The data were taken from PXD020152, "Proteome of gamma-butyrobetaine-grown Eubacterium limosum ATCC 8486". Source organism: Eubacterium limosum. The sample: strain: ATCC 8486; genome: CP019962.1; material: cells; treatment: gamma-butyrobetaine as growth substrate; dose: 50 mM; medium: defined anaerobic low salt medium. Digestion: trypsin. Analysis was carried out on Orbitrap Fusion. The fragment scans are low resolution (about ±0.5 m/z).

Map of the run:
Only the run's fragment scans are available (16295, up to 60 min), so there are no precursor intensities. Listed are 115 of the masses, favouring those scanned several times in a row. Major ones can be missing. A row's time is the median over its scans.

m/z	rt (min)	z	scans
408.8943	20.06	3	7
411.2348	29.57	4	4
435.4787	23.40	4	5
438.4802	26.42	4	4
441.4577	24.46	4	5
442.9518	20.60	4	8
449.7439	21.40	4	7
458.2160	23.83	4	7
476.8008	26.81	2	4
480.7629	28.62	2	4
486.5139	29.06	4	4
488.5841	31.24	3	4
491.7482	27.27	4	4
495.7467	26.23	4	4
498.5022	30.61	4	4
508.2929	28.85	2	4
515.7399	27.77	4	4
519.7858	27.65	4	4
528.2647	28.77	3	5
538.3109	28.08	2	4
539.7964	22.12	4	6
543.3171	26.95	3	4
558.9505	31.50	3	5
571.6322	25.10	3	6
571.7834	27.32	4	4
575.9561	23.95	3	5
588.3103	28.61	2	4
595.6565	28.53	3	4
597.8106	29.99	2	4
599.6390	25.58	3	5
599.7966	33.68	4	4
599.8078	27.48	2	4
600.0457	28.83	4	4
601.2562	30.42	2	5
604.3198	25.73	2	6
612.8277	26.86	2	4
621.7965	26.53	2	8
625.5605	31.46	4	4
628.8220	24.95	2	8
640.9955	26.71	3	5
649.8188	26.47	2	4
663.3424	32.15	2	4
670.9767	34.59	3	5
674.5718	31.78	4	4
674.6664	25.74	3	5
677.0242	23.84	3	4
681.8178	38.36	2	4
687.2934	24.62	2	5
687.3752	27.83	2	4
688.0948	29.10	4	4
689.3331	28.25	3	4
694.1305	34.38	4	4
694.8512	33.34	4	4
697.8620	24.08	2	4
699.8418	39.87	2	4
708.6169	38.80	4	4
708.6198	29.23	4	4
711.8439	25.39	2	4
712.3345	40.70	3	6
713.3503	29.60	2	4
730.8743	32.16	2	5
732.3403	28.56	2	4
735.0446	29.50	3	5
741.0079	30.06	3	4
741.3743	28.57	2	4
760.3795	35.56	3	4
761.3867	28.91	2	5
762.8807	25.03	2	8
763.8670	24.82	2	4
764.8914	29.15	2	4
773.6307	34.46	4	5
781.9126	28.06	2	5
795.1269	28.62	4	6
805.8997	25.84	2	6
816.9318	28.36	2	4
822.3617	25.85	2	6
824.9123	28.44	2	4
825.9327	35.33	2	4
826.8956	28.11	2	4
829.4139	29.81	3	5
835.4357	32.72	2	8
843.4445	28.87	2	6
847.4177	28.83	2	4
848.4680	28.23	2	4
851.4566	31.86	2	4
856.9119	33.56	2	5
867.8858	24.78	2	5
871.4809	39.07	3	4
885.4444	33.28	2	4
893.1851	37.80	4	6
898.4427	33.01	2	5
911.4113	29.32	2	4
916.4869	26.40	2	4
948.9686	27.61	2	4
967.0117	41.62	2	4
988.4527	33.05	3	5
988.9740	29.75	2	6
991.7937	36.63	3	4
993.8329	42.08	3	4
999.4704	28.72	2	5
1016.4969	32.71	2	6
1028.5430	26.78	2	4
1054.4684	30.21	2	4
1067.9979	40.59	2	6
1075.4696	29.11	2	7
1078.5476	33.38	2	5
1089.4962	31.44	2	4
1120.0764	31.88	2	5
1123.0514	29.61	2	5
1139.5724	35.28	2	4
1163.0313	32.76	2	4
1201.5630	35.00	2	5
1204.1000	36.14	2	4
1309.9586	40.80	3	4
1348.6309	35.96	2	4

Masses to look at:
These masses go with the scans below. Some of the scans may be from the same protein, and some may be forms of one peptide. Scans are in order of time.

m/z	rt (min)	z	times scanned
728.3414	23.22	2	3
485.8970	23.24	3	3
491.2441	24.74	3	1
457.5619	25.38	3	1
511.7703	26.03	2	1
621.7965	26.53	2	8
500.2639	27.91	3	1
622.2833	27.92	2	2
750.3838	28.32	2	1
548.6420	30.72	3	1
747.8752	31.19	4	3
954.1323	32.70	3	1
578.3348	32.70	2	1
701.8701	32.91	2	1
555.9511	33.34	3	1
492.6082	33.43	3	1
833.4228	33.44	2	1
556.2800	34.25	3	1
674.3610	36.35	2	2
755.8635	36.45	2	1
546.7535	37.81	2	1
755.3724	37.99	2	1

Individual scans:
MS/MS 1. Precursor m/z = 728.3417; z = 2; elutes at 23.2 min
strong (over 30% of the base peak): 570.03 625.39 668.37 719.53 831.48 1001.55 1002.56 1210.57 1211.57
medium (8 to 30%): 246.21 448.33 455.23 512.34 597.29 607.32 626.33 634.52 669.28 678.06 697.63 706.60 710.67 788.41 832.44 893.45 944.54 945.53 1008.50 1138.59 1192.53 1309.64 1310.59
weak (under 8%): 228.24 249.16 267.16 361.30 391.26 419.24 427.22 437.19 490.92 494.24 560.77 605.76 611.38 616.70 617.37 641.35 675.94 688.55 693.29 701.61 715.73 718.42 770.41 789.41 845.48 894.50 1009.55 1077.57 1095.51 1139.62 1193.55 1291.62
First choice: TSEHGIYGYSDVK
Probability: 0.99
Next best: n/a
Source protein: cysteine-S-conjugate beta-lyase (B2M23_08260, A0AAC9W309)
Matched peaks:
1210.57 → b11
1001.55 → y9
570.03 → y10(2+)
831.48 → y7
625.39 → b6
719.53 → precursor-18(2+)
1211.57 → b11 iso1
1002.56 → y9 iso1
668.37 → y6
246.21 → y2
1309.64 → b12
832.44 → y7 iso1
944.54 → y8
788.41 → b7
455.23 → b4
634.52 → y11(2+)
1138.59 → y10
1008.50 → b9
1310.59 → b12 iso1
669.28 → y6 iso1
512.34 → b5
448.33 → y4
678.06 → y12(2+)
1192.53 → b11-18
945.53 → y8 iso1
607.32 → b6-18
626.33 → b6 iso1
1139.62 → y10 iso1
611.38 → y5
845.48 → b8
789.41 → b7 iso1
427.22 → a4
1009.55 → b9 iso1
1095.51 → b10
228.24 → y2-18
770.41 → b7-18
437.19 → b4-18
494.24 → b5-18
361.30 → y3
1291.62 → b12-18
1077.57 → b10-18

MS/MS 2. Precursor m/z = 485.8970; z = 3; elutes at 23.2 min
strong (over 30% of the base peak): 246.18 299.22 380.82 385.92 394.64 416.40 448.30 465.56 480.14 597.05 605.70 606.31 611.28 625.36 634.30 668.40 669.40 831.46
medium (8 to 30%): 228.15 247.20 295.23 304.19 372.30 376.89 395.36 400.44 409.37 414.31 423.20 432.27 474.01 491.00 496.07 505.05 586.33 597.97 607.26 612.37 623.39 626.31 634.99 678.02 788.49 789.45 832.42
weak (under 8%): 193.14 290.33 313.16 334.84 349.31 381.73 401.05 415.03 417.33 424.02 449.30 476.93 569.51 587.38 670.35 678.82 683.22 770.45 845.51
The same neutral mass as scan 1, in a different charge state and at about the same time. Shared peaks include scan 1's b8, y2, y4, y5, y6, y7, y11(2+) and y12(2+).
First choice: TSEHGIYGYSDVK
Probability: 0.99
Next best: n/a
Source protein: cysteine-S-conjugate beta-lyase (B2M23_08260, A0AAC9W309)
Matched peaks:
668.40 → y6
385.92 → b7-18(2+)
605.70 → b11(2+)
416.40 → y7(2+)
246.18 → y2
625.36 → b6
480.14 → precursor-18(3+)
669.40 → y6 iso1
448.30 → y4
831.46 → y7
394.64 → b7(2+)
634.30 → y11(2+)
611.28 → y5
678.02 → y12(2+)
626.31 → b6 iso1
832.42 → y7 iso1
505.05 → b9(2+)
414.31 → b8-18(2+)
788.49 → b7
612.37 → y5 iso1
304.19 → b6-18(2+)
423.20 → b8(2+)
228.15 → b4(2+) or y2-18
334.84 → y6(2+)
313.16 → b6(2+)
845.51 → b8
290.33 → a3
449.30 → y4 iso1
770.45 → b7-18

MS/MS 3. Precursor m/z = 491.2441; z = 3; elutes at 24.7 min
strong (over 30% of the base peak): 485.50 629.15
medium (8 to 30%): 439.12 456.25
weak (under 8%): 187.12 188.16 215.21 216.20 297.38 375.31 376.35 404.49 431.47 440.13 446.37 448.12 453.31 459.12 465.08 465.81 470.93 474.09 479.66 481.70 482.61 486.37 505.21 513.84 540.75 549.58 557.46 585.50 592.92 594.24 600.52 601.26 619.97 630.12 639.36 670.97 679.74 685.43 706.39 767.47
First choice: NTGSIKYDFAAER
Probability: 0.99
Next best: n/a
Source protein: cysteine-S-conjugate beta-lyase (B2M23_08260, A0AAC9W309)
Matched peaks:
485.50 → precursor-18(3+)
629.15 → y11(2+)
456.25 → b5-17
375.31 → y3
549.58 → b10(2+)
216.20 → b2
446.37 → y4
513.84 → b9(2+)

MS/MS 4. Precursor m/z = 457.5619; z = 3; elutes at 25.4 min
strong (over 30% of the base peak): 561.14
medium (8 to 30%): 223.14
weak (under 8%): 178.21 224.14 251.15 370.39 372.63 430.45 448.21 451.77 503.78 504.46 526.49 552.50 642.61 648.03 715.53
First choice: SYNFDEVVNRK
Probability: 0.99
Next best: n/a
Source protein: cysteine-S-conjugate beta-lyase (B2M23_08260, A0AAC9W309)
Matched peaks:
561.14 → y9(2+)
223.14 → a2
251.15 → b2
451.77 → precursor-18(3+)
503.78 → y8(2+)
642.61 → y10(2+)

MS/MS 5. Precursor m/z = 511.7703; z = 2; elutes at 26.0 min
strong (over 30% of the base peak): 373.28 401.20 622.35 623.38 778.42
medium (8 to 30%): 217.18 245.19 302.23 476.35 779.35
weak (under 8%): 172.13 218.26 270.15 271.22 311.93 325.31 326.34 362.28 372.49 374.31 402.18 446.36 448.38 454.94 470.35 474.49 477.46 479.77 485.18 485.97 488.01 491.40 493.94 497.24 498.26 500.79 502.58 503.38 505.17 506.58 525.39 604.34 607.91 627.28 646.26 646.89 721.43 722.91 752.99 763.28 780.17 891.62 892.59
First choice: MLGVPYSQK
Probability: 0.99
Next best: n/a
Source protein: Iron ABC transporter substrate-binding protein (PTZ04_09190, A0ABT5UNB2)
Matched peaks:
622.35 → y5
778.42 → y7
401.20 → b4
373.28 → a4
623.38 → y5 iso1
779.35 → y7 iso1
217.18 → a2
245.19 → b2
302.23 → b3
402.18 → b4 iso1
891.62 → y8
892.59 → y8 iso1

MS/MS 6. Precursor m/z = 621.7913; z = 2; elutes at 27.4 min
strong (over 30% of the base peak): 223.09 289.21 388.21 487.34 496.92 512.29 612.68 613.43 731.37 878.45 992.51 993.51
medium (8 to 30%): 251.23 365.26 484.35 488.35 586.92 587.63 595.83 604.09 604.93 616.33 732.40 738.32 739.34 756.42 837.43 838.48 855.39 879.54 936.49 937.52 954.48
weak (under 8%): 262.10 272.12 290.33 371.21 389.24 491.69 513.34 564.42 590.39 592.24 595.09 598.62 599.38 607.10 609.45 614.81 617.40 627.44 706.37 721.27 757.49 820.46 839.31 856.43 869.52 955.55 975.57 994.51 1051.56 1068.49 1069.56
First choice: SYNFDEVVNR
Probability: 0.99
Next best: n/a
Source protein: cysteine-S-conjugate beta-lyase (B2M23_08260, A0AAC9W309)
Matched peaks:
992.51 → y8
731.37 → y6
388.21 → y3
878.45 → y7
496.92 → y8(2+)
993.51 → y8 iso1
612.68 → precursor-18(2+)
223.09 → a2
512.29 → b4
289.21 → y2
487.34 → y4
732.40 → y6 iso1
251.23 → b2
879.54 → y7 iso1
855.39 → b7
954.48 → b8
616.33 → y5
936.49 → b8-18
837.43 → b7-18
365.26 → b3
756.42 → b6
484.35 → a4
937.52 → b8-18 iso1
488.35 → y4 iso1
738.32 → b6-18
1068.49 → b9
513.34 → b4 iso1
856.43 → b7 iso1
389.24 → y3 iso1
955.55 → b8 iso1
617.40 → y5 iso1
1069.56 → b9 iso1
975.57 → y8-17
1051.56 → b9-17
272.12 → y2-17
371.21 → y3-17
757.49 → b6 iso1

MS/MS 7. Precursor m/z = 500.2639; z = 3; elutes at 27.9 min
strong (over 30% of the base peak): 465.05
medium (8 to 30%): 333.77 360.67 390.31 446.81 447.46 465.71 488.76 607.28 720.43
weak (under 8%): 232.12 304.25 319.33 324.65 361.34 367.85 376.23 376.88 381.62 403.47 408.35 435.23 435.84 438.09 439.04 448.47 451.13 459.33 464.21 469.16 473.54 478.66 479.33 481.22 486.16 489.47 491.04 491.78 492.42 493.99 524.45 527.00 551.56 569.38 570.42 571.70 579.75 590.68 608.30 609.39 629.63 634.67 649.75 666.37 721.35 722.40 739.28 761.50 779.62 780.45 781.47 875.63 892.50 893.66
First choice: QLVNNPLIC(+57.02)QSGR
Probability: 0.99
Next best: n/a
Source protein: cysteine-S-conjugate beta-lyase (B2M23_08260, A0AAC9W309)
Matched peaks:
607.28 → y5
720.43 → y6
390.31 → b7(2+)
465.71 → y8(2+)
446.81 → b8(2+)
333.77 → b6(2+)
360.67 → y6(2+)
779.62 → b7
721.35 → y6 iso1
319.33 → y3
608.30 → y5 iso1
527.00 → b9(2+)
892.50 → b8
569.38 → b5
780.45 → b7 iso1
893.66 → b8 iso1
570.42 → b5 iso1

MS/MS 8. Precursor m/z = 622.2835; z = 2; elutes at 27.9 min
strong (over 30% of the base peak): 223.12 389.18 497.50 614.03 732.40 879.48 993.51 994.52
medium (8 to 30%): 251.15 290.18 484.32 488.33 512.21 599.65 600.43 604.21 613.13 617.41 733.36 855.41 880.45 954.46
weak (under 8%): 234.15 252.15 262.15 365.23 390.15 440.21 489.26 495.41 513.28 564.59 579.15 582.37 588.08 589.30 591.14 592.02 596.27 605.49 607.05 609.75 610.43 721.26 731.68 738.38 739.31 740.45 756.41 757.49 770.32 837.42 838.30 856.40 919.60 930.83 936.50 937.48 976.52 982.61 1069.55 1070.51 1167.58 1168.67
Compared with scan 6, this peptide measures about 0.98 Da heavier. Recurring here: that scan's b2, b3, b4, b6, b7 and b8.
First choice: SYNFDEVVN(+0.98)R
Probability: 0.99
Next best: n/a
Source protein: cysteine-S-conjugate beta-lyase (B2M23_08260, A0AAC9W309)
Matched peaks:
993.51 → y8
732.40 → y6
879.48 → y7
994.52 → y8 iso1
389.18 → y3
497.50 → y8(2+)
223.12 → a2
488.33 → y4
512.21 → b4
613.13 → precursor-18(2+)
251.15 → b2
880.45 → y7 iso1
733.36 → y6 iso1
290.18 → y2
855.41 → b7
954.46 → b8
484.32 → a4
617.41 → y5
756.41 → b6
837.42 → b7-18
365.23 → b3
976.52 → y8-17
739.31 → b6-17
1069.55 → b9
937.48 → b8-17
390.15 → y3 iso1
936.50 → b8-18
513.28 → b4 iso1
757.49 → b6 iso1
738.38 → b6-18
489.26 → y4 iso1
856.40 → b7 iso1
740.45 → b6-17 iso1
1070.51 → b9 iso1
440.21 → y7(2+)

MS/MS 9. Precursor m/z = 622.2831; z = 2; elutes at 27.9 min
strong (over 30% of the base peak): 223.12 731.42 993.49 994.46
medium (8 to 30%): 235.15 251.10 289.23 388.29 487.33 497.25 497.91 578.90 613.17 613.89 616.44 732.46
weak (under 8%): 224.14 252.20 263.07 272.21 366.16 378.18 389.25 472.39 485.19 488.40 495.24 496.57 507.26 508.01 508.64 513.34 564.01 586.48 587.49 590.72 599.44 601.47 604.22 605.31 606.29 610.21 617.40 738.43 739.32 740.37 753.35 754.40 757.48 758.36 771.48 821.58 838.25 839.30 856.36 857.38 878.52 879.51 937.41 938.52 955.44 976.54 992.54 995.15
Same precursor as scan 8 and at about the same time. A modification may sit on another residue here, which would move the fragments between the two sites. Shared peaks include scan 8's b2, y8 and y8(2+).
First choice: SYN(+0.98)FDEVVNR
Probability: 0.99
Next best: n/a
Source protein: cysteine-S-conjugate beta-lyase (B2M23_08260, A0AAC9W309)
Matched peaks:
993.49 → y8
731.42 → y6
994.46 → y8 iso1
223.12 → a2
388.29 → y3
497.25 → y8(2+)
613.17 → precursor-18(2+)
251.10 → b2
487.33 → y4
732.46 → y6 iso1
616.44 → y5
289.23 → y2
578.90 → y9(2+)
878.52 → y7
856.36 → b7
513.34 → b4
739.32 → b6-18
937.41 → b8-18
488.40 → y4 iso1
389.25 → y3 iso1
599.44 → y5-17
610.21 → b5-18
955.44 → b8
485.19 → a4
495.24 → b4-18
617.40 → y5 iso1
857.38 → b7 iso1
879.51 → y7 iso1

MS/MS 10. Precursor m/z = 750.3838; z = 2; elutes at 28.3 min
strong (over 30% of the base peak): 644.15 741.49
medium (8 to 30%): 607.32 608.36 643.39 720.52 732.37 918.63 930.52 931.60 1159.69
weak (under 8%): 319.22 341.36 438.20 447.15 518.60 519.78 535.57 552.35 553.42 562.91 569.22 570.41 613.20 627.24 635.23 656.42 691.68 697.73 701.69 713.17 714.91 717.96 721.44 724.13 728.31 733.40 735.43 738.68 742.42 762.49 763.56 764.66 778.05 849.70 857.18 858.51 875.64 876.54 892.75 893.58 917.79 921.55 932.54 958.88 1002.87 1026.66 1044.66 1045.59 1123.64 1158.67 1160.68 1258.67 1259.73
Relative to scan 7, the neutral mass is about 0.98 Da heavier. The peaks in common include that scan's y3, y5 and y6.
First choice: QLVNN(+0.98)PLIC(+57.02)QSGR
Probability: 0.55
Next best: QLVN(+0.98)NPLIC(+57.02)QSGR (prob. 0.40)
Source protein: cysteine-S-conjugate beta-lyase (B2M23_08260, A0AAC9W309)
Matched peaks (first sequence):
741.49 → precursor-18(2+)
607.32 → y5
930.52 → y8
608.36 → y5 iso1
931.60 → y8 iso1
720.52 → y6
1159.69 → y10
763.56 → b7-17
552.35 → b5-18
1258.67 → y11
570.41 → b5
875.64 → b8-18
721.44 → y6 iso1
762.49 → b7-18
1160.68 → y10 iso1
893.58 → b8
447.15 → y4
1259.73 → y11 iso1
341.36 → b3
764.66 → b7-17 iso1
319.22 → y3
438.20 → b4-17

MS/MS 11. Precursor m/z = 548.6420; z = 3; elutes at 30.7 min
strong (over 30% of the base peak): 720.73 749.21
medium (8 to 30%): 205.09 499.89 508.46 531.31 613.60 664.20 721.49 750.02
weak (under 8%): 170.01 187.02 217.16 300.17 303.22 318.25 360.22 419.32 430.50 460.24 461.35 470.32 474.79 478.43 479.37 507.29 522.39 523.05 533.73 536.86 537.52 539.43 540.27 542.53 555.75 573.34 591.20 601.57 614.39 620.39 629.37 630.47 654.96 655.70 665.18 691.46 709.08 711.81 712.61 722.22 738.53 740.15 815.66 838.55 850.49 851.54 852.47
First choice: LKDAGLNFRPITLGE
Probability: 0.99
Next best: n/a
Source protein: Iron ABC transporter substrate-binding protein (PTZ04_09190, A0ABT5UNB2)
Matched peaks:
720.73 → b13(2+)
749.21 → b14(2+)
664.20 → b12(2+)
613.60 → b11(2+)
508.46 → b9(2+)
205.09 → y2
318.25 → y3
419.32 → y4
629.37 → y6
187.02 → y2-18
630.47 → y6 iso1

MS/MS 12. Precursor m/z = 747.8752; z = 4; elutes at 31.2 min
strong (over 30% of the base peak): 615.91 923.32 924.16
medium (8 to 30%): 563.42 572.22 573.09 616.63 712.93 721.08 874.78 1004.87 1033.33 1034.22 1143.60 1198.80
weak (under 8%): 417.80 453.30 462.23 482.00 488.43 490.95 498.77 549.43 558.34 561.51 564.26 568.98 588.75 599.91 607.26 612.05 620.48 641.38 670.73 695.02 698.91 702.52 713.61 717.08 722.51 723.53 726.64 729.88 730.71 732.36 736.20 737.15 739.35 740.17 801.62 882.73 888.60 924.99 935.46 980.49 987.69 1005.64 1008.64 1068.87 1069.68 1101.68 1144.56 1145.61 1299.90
First choice: GAHGIEGTEAGYPPFSALGITNVADETGKK selected as M+1
Probability: 0.90
Next best: n/a
Source protein: Iron ABC transporter substrate-binding protein (PTZ04_09190, A0ABT5UNB2)
Matched peaks:
923.32 → y18(2+) or b10
615.91 → y18(3+)
563.42 → b12-18(2+)
616.63 → y12(2+)
572.22 → b12(2+)
1033.33 → y20(2+)
1004.87 → y19(2+) or b21-18(2+)
1143.60 → b12
874.78 → y17(2+)
712.93 → y21(3+)
1144.56 → b12 iso1
980.49 → b11

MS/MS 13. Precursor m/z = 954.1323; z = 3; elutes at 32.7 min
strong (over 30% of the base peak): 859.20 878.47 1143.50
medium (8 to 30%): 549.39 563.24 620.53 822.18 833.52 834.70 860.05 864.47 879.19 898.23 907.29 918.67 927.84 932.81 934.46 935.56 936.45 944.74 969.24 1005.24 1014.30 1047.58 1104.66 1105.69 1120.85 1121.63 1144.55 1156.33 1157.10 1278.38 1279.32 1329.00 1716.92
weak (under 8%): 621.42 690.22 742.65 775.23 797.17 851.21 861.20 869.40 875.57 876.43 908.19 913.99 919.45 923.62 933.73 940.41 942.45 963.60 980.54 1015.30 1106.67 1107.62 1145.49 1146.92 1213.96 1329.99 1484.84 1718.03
First choice: GAHGIEGTEAGYPPFSALGITNVADETGK selected as M+1
Probability: 0.99
Next best: n/a
Source protein: Iron ABC transporter substrate-binding protein (PTZ04_09190, A0ABT5UNB2)
Matched peaks:
859.20 → y17(2+)
1143.50 → b12
878.47 → b18(2+)
1104.66 → y11
1014.30 → b21(2+)
1278.38 → b26(2+)
934.46 → y9
1120.85 → b23(2+)
1144.55 → b12 iso1
833.52 → y8
1156.33 → b24(2+)
907.29 → b19(2+)
1716.92 → y17
822.18 → b17(2+)
1329.00 → b27(2+)
620.53 → y6
549.39 → y5
834.70 → y8 iso1
898.23 → b19-18(2+)
1047.58 → y10
969.24 → y19(2+)
963.60 → b20(2+)
940.41 → y18(2+)
923.62 → b10
1718.03 → y17 iso1
980.54 → b11
621.42 → y6 iso1
1484.84 → b15
1213.96 → b25(2+)

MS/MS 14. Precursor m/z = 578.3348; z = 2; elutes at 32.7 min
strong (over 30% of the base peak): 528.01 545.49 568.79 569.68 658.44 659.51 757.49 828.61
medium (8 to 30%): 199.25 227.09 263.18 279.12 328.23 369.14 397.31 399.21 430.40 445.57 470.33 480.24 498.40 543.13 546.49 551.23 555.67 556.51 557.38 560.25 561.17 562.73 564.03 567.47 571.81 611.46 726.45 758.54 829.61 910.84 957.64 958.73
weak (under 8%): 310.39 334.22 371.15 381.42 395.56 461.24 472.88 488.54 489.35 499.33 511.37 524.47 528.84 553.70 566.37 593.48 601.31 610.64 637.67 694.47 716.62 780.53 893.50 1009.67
First choice: TPQ(+0.98)AVIDALVK
Probability: 0.99
Next best: n/a
Source protein: cysteine-S-conjugate beta-lyase (B2M23_08260, A0AAC9W309)
Matched peaks:
528.01 → y10(2+)
658.44 → y6
757.49 → y7
828.61 → y8
569.68 → precursor-18(2+)
545.49 → y5
659.51 → y6 iso1
498.40 → b5
957.64 → y9
829.61 → y8 iso1
430.40 → y4
399.21 → b4
758.54 → y7 iso1
199.25 → b2
958.73 → y9 iso1
546.49 → y5 iso1
726.45 → b7
328.23 → b3
480.24 → b5-18
611.46 → b6
470.33 → a5 or y9-18(2+)
499.33 → b5 iso1
780.53 → b8-17
893.50 → b9-17
593.48 → b6-18
1009.67 → b10

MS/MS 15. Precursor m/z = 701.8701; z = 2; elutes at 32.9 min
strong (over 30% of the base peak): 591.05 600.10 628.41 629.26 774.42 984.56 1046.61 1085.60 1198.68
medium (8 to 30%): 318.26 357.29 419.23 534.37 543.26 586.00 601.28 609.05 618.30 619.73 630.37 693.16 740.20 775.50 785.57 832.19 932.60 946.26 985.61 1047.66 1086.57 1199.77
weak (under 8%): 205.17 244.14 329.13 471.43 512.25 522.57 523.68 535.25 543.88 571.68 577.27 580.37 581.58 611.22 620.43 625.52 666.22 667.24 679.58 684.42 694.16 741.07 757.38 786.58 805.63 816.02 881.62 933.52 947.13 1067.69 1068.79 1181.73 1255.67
Relative to scan 11, the neutral mass is about 241.18 Da lighter. Shared peaks include that scan's y2, y3, y4 and y6. Shifted by that mass, divided by the ion's charge: scan 11's b12(2+) to 543.26 (b10(2+) here), b14(2+) to 628.41 (b12(2+) here).
First choice: DAGLNFRPITLGE
Probability: 0.99
Next best: n/a
Source protein: Iron ABC transporter substrate-binding protein (PTZ04_09190, A0ABT5UNB2)
Matched peaks:
600.10 → b11(2+) or y11-18(2+)
629.26 → y6
628.41 → b12(2+)
774.42 → b7
984.56 → b9
1046.61 → y9
1198.68 → b11
1085.60 → b10
693.16 → precursor-18(2+)
775.50 → b7 iso1
985.61 → b9 iso1
609.05 → y11(2+)
419.23 → y4
932.60 → y8
785.57 → y7
1047.66 → y9 iso1
1086.57 → b10 iso1
1199.77 → b11 iso1
630.37 → y6 iso1
618.30 → b6
357.29 → b4
543.26 → b10(2+)
318.26 → y3
786.58 → y7 iso1
580.37 → y10(2+)
933.52 → y8 iso1
244.14 → b3
329.13 → a4
1255.67 → b12
205.17 → y2
1067.69 → b10-18
757.38 → b7-17
1181.73 → b11-17

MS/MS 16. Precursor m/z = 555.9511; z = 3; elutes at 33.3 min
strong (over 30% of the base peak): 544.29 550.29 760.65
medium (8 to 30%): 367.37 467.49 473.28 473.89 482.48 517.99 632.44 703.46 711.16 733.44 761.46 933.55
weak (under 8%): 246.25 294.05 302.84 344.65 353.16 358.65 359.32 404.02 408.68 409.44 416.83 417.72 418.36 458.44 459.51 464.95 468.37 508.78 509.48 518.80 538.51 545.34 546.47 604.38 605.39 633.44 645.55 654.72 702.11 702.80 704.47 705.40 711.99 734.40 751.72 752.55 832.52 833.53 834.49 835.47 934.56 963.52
First choice: RFNWETEASWLVK
Probability: 0.99
Next best: n/a
Source protein: cysteine-S-conjugate beta-lyase (B2M23_08260, A0AAC9W309)
Matched peaks:
550.29 → precursor-18(3+)
760.65 → b12(2+)
711.16 → b11(2+)
703.46 → y6
467.49 → y8(2+)
473.28 → b7-18(2+)
517.99 → b8(2+)
632.44 → y5
733.44 → b5
482.48 → b7(2+)
933.55 → y8
367.37 → b5(2+)
417.72 → b6(2+)
704.47 → y6 iso1
832.52 → y7
418.36 → b3
934.56 → y8 iso1
604.38 → b4
633.44 → y5 iso1
246.25 → y2
734.40 → b5 iso1
834.49 → b6
833.53 → y7 iso1
359.32 → y3
508.78 → b8-18(2+)
416.83 → y7(2+)
605.39 → b4 iso1
963.52 → b7
835.47 → b6 iso1

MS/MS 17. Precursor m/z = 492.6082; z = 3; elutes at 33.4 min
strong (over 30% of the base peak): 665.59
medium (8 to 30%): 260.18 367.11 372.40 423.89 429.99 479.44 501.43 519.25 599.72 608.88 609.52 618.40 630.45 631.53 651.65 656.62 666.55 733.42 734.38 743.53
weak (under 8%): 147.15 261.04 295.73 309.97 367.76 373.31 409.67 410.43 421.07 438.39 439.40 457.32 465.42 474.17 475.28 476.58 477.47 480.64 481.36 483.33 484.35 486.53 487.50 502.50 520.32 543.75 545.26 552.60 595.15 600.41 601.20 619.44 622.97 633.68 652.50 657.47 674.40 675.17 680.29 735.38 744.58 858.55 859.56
First choice: KGAFDVDLEQILK
Probability: 0.99
Next best: n/a
Source protein: Iron ABC transporter substrate-binding protein (PTZ04_09190, A0ABT5UNB2)
Matched peaks:
665.59 → b12(2+)
630.45 → y5
608.88 → b11(2+)
423.89 → b8(2+)
429.99 → y7(2+)
733.42 → b7
479.44 → y8(2+) or b9-18(2+)
501.43 → y4
372.40 → y6(2+)
260.18 → y2 or b5(2+)
656.62 → b12-18(2+)
618.40 → b6
734.38 → b7 iso1
519.25 → b5
631.53 → y5 iso1
743.53 → y6
367.11 → b7(2+)
858.55 → y7
674.40 → y12(2+)
619.44 → b6 iso1
502.50 → y4 iso1
147.15 → y1
859.56 → y7 iso1
520.32 → b5 iso1
744.58 → y6 iso1

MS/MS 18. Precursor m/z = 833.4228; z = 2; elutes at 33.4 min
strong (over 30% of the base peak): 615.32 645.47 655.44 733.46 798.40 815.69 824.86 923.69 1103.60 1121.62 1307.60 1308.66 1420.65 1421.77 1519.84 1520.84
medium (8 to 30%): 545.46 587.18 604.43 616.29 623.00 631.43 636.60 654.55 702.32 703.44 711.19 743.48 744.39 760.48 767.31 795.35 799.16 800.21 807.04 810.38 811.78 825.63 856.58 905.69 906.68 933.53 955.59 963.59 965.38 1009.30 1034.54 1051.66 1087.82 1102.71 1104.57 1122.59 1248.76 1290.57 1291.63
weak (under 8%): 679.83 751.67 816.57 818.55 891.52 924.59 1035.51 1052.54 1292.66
Same neutral mass as scan 16, in a different charge state and at about the same time. Shared peaks include that scan's b4, b5, b7, b12(2+), y6 and y8.
First choice: RFNWETEASWLVK
Probability: 0.99
Next best: n/a
Source protein: cysteine-S-conjugate beta-lyase (B2M23_08260, A0AAC9W309)
Matched peaks:
1420.65 → b11
1307.60 → b10
1519.84 → b12
1308.66 → b10 iso1
1121.62 → b9
1520.84 → b12 iso1
824.86 → precursor-18(2+)
1103.60 → b9-18
733.46 → b5
1421.77 → b11 iso1
963.59 → b7
1034.54 → b8
654.55 → b10(2+)
703.44 → y6
1122.59 → b9 iso1
933.53 → y8
604.43 → b4
1290.57 → b10-17
1291.63 → b10-17 iso1
545.46 → y4
1248.76 → y10
760.48 → b12(2+)
1035.51 → b8 iso1

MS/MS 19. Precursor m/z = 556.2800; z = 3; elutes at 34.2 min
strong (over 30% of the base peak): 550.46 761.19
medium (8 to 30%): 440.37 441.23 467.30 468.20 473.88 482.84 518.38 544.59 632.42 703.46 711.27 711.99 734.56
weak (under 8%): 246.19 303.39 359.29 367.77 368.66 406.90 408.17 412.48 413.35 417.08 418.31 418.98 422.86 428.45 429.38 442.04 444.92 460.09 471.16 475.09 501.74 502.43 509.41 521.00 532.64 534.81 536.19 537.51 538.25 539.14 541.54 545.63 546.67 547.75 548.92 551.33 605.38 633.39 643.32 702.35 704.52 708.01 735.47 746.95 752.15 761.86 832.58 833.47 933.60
Compared with scan 16, this peptide measures about 0.99 Da heavier. The peaks in common include scan 16's b11(2+), y2, y3, y5, y6, y7, y8 and y8(2+).
First choice: RFN(+0.98)WETEASWLVK
Probability: 0.95
Next best: n/a
Source protein: cysteine-S-conjugate beta-lyase (B2M23_08260, A0AAC9W309)
Matched peaks:
550.46 → precursor-18(3+)
761.19 → b12(2+)
518.38 → b8(2+)
703.46 → y6
482.84 → b7(2+)
473.88 → b7-18(2+)
632.42 → y5
467.30 → y8(2+)
711.27 → b11(2+)
605.38 → b4
418.31 → b6(2+)
246.19 → y2
704.52 → y6 iso1
933.60 → y8
367.77 → b5(2+)
633.39 → y5 iso1
359.29 → y3
832.58 → y7

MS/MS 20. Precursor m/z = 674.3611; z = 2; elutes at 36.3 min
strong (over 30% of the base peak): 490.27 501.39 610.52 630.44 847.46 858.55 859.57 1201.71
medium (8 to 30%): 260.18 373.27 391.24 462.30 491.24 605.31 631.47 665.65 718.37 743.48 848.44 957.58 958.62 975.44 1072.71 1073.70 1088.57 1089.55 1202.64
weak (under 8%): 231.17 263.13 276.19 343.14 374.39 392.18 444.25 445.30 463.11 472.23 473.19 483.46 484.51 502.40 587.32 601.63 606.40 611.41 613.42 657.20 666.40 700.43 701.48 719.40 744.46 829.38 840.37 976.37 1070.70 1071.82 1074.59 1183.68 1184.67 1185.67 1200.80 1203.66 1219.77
Relative to scan 17, the neutral mass is about 128.10 Da lighter. The peaks in common include that scan's y4, y5, y6 and y7. Shifted by that mass, divided by the ion's charge: scan 17's b5 to 391.24 (b4 here), b6 to 490.27 (b5 here), b7 to 605.31 (b6 here), y12(2+) to 610.52 (y10(2+) here).
First choice: GAFDVDLEQILK
Probability: 0.99
Next best: n/a
Source protein: Iron ABC transporter substrate-binding protein (PTZ04_09190, A0ABT5UNB2)
Matched peaks:
858.55 → y7
1201.71 → b11
610.52 → y10(2+)
490.27 → b5
501.39 → y4
630.44 → y5
859.57 → y7 iso1
847.46 → b8
957.58 → y8
665.65 → precursor-18(2+)
1088.57 → b10
1072.71 → y9
718.37 → b7
743.48 → y6
373.27 → y3
958.62 → y8 iso1
605.31 → b6
975.44 → b9
1089.55 → b10 iso1
391.24 → b4
462.30 → a5
260.18 → y2
848.44 → b8 iso1
1073.70 → y9 iso1
491.24 → b5 iso1
631.47 → y5 iso1
472.23 → b5-18
744.46 → y6 iso1
502.40 → y4 iso1
719.40 → b7 iso1
976.37 → b9 iso1
276.19 → b3
829.38 → b8-18
587.32 → b6-18
700.43 → b7-18
1183.68 → b11-18
1070.70 → b10-18
374.39 → y3 iso1
473.19 → b5-18 iso1
1219.77 → y10
613.42 → y5-17
392.18 → b4 iso1
1071.82 → b10-18 iso1
606.40 → b6 iso1
483.46 → y4-18

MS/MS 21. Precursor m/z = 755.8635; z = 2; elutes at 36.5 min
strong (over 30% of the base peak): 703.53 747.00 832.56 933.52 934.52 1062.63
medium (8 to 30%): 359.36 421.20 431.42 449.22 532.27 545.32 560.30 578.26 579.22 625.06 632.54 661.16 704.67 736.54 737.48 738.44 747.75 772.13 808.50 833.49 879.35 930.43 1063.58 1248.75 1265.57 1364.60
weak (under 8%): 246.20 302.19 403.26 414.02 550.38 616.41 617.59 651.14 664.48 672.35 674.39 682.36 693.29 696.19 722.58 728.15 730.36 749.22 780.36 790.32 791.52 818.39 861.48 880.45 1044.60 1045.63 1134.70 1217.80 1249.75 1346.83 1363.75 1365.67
Relative to scan 19, this peptide measures about 156.11 Da lighter. Recurring here: scan 19's y3, y5, y6, y7 and y8. Moved by the same mass: scan 19's b4 to 449.22 (b3 here).
First choice: FN(+0.98)WETEASWLVK
Probability: 0.95
Next best: n/a
Source protein: cysteine-S-conjugate beta-lyase (B2M23_08260, A0AAC9W309)
Matched peaks:
933.52 → y8
1062.63 → y9
747.00 → precursor-18(2+)
934.52 → y8 iso1
832.56 → y7
703.53 → y6
1063.58 → y9 iso1
578.26 → b4
421.20 → a3
632.54 → y5
1364.60 → b11
449.22 → b3
833.49 → y7 iso1
1248.75 → y10
545.32 → y4
704.67 → y6 iso1
625.06 → y10(2+)
808.50 → b6
879.35 → b7
359.36 → y3
1265.57 → b10
560.30 → b4-18
579.22 → b4 iso1
1045.63 → y9-17
1044.60 → y9-18
1363.75 → y11
1365.67 → b11 iso1
682.36 → y11(2+)
1249.75 → y10 iso1
550.38 → a4
780.36 → a6
790.32 → b6-18
861.48 → b7-18
880.45 → b7 iso1

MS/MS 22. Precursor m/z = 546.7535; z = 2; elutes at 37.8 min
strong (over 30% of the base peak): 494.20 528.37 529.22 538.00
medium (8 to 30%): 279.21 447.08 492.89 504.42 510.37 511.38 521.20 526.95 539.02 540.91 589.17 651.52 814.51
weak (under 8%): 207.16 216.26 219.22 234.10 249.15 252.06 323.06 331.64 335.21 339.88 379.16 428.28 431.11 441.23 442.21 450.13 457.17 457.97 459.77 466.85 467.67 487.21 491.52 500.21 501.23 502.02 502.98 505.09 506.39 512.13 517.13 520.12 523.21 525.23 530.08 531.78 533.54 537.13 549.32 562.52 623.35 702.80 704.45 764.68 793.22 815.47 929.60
First choice: YDYFDTLR
Probability: 0.99
Next best: n/a
Source protein: cysteine-S-conjugate beta-lyase (B2M23_08260, A0AAC9W309)
Matched peaks:
538.00 → precursor-18(2+)
814.51 → y6
279.21 → b2
651.52 → y5
504.42 → y4
589.17 → b4
929.60 → y7
442.21 → b3
704.45 → b5
815.47 → y6 iso1

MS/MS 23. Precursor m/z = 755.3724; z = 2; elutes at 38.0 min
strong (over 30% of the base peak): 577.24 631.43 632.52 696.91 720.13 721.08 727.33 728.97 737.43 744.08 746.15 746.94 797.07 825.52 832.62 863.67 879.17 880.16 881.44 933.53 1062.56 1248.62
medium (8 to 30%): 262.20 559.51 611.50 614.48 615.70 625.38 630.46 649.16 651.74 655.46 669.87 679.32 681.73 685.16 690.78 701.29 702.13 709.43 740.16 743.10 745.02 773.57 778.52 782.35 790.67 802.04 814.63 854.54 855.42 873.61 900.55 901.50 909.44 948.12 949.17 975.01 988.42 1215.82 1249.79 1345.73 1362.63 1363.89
Compared with scan 21, this peptide measures about 0.98 Da lighter. Shared peaks include that scan's y5, y7, y8, y9 and y10.
First choice: FNWETEASWLVK
Probability: 0.99
Next best: n/a
Source protein: cysteine-S-conjugate beta-lyase (B2M23_08260, A0AAC9W309)
Matched peaks:
746.15 → precursor-18(2+)
933.53 → y8
1248.62 → y10
632.52 → y5
832.62 → y7
1062.56 → y9
577.24 → b4
614.48 → y5-18
1362.63 → y11
262.20 → b2
1249.79 → y10 iso1
1345.73 → b11-18 or y11-17

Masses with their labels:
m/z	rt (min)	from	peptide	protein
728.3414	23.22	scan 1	TSEHGIYGYSDVK	cysteine-S-conjugate beta-lyase (A0AAC9W309)
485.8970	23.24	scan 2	TSEHGIYGYSDVK	cysteine-S-conjugate beta-lyase (A0AAC9W309)
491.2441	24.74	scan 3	NTGSIKYDFAAER	cysteine-S-conjugate beta-lyase (A0AAC9W309)
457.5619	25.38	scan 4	SYNFDEVVNRK	cysteine-S-conjugate beta-lyase (A0AAC9W309)
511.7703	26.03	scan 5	MLGVPYSQK	Iron ABC transporter substrate-binding protein (A0ABT5UNB2)
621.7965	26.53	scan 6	SYNFDEVVNR	cysteine-S-conjugate beta-lyase (A0AAC9W309)
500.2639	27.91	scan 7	QLVNNPLIC(+57.02)QSGR	cysteine-S-conjugate beta-lyase (A0AAC9W309)
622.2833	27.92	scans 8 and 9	SYNFDEVVN(+0.98)R	cysteine-S-conjugate beta-lyase (A0AAC9W309)
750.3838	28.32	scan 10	QLVNN(+0.98)PLIC(+57.02)QSGR (site uncertain)	cysteine-S-conjugate beta-lyase (A0AAC9W309)
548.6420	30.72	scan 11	LKDAGLNFRPITLGE	Iron ABC transporter substrate-binding protein (A0ABT5UNB2)
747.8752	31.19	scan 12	GAHGIEGTEAGYPPFSALGITNVADETGKK selected as M+1	Iron ABC transporter substrate-binding protein (A0ABT5UNB2)
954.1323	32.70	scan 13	GAHGIEGTEAGYPPFSALGITNVADETGK selected as M+1	Iron ABC transporter substrate-binding protein (A0ABT5UNB2)
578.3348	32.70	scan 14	TPQ(+0.98)AVIDALVK	cysteine-S-conjugate beta-lyase (A0AAC9W309)
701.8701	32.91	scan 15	DAGLNFRPITLGE	Iron ABC transporter substrate-binding protein (A0ABT5UNB2)
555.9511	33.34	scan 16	RFNWETEASWLVK	cysteine-S-conjugate beta-lyase (A0AAC9W309)
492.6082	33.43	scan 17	KGAFDVDLEQILK	Iron ABC transporter substrate-binding protein (A0ABT5UNB2)
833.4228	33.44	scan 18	RFNWETEASWLVK	cysteine-S-conjugate beta-lyase (A0AAC9W309)
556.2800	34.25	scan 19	RFN(+0.98)WETEASWLVK	cysteine-S-conjugate beta-lyase (A0AAC9W309)
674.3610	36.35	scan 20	GAFDVDLEQILK	Iron ABC transporter substrate-binding protein (A0ABT5UNB2)
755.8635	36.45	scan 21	FN(+0.98)WETEASWLVK	cysteine-S-conjugate beta-lyase (A0AAC9W309)
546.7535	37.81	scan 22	YDYFDTLR	cysteine-S-conjugate beta-lyase (A0AAC9W309)
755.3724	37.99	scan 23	FNWETEASWLVK	cysteine-S-conjugate beta-lyase (A0AAC9W309)

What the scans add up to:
- Scans 1, 2, 3, 4, 6, 7, 8, 9, 10, 14, 16, 18, 19, 21, 22 and 23: 9 peptides of cysteine-S-conjugate beta-lyase (B2M23_08260, A0AAC9W309). These scans cover residues 2-25, 43-74, 80-92 and 134-146 of its 391 residues.
- Scans 5, 11, 12, 13, 15, 17 and 20: 7 peptides of Iron ABC transporter substrate-binding protein (PTZ04_09190, A0ABT5UNB2). These scans cover residues 215-256 and 342-365 of its 365 residues.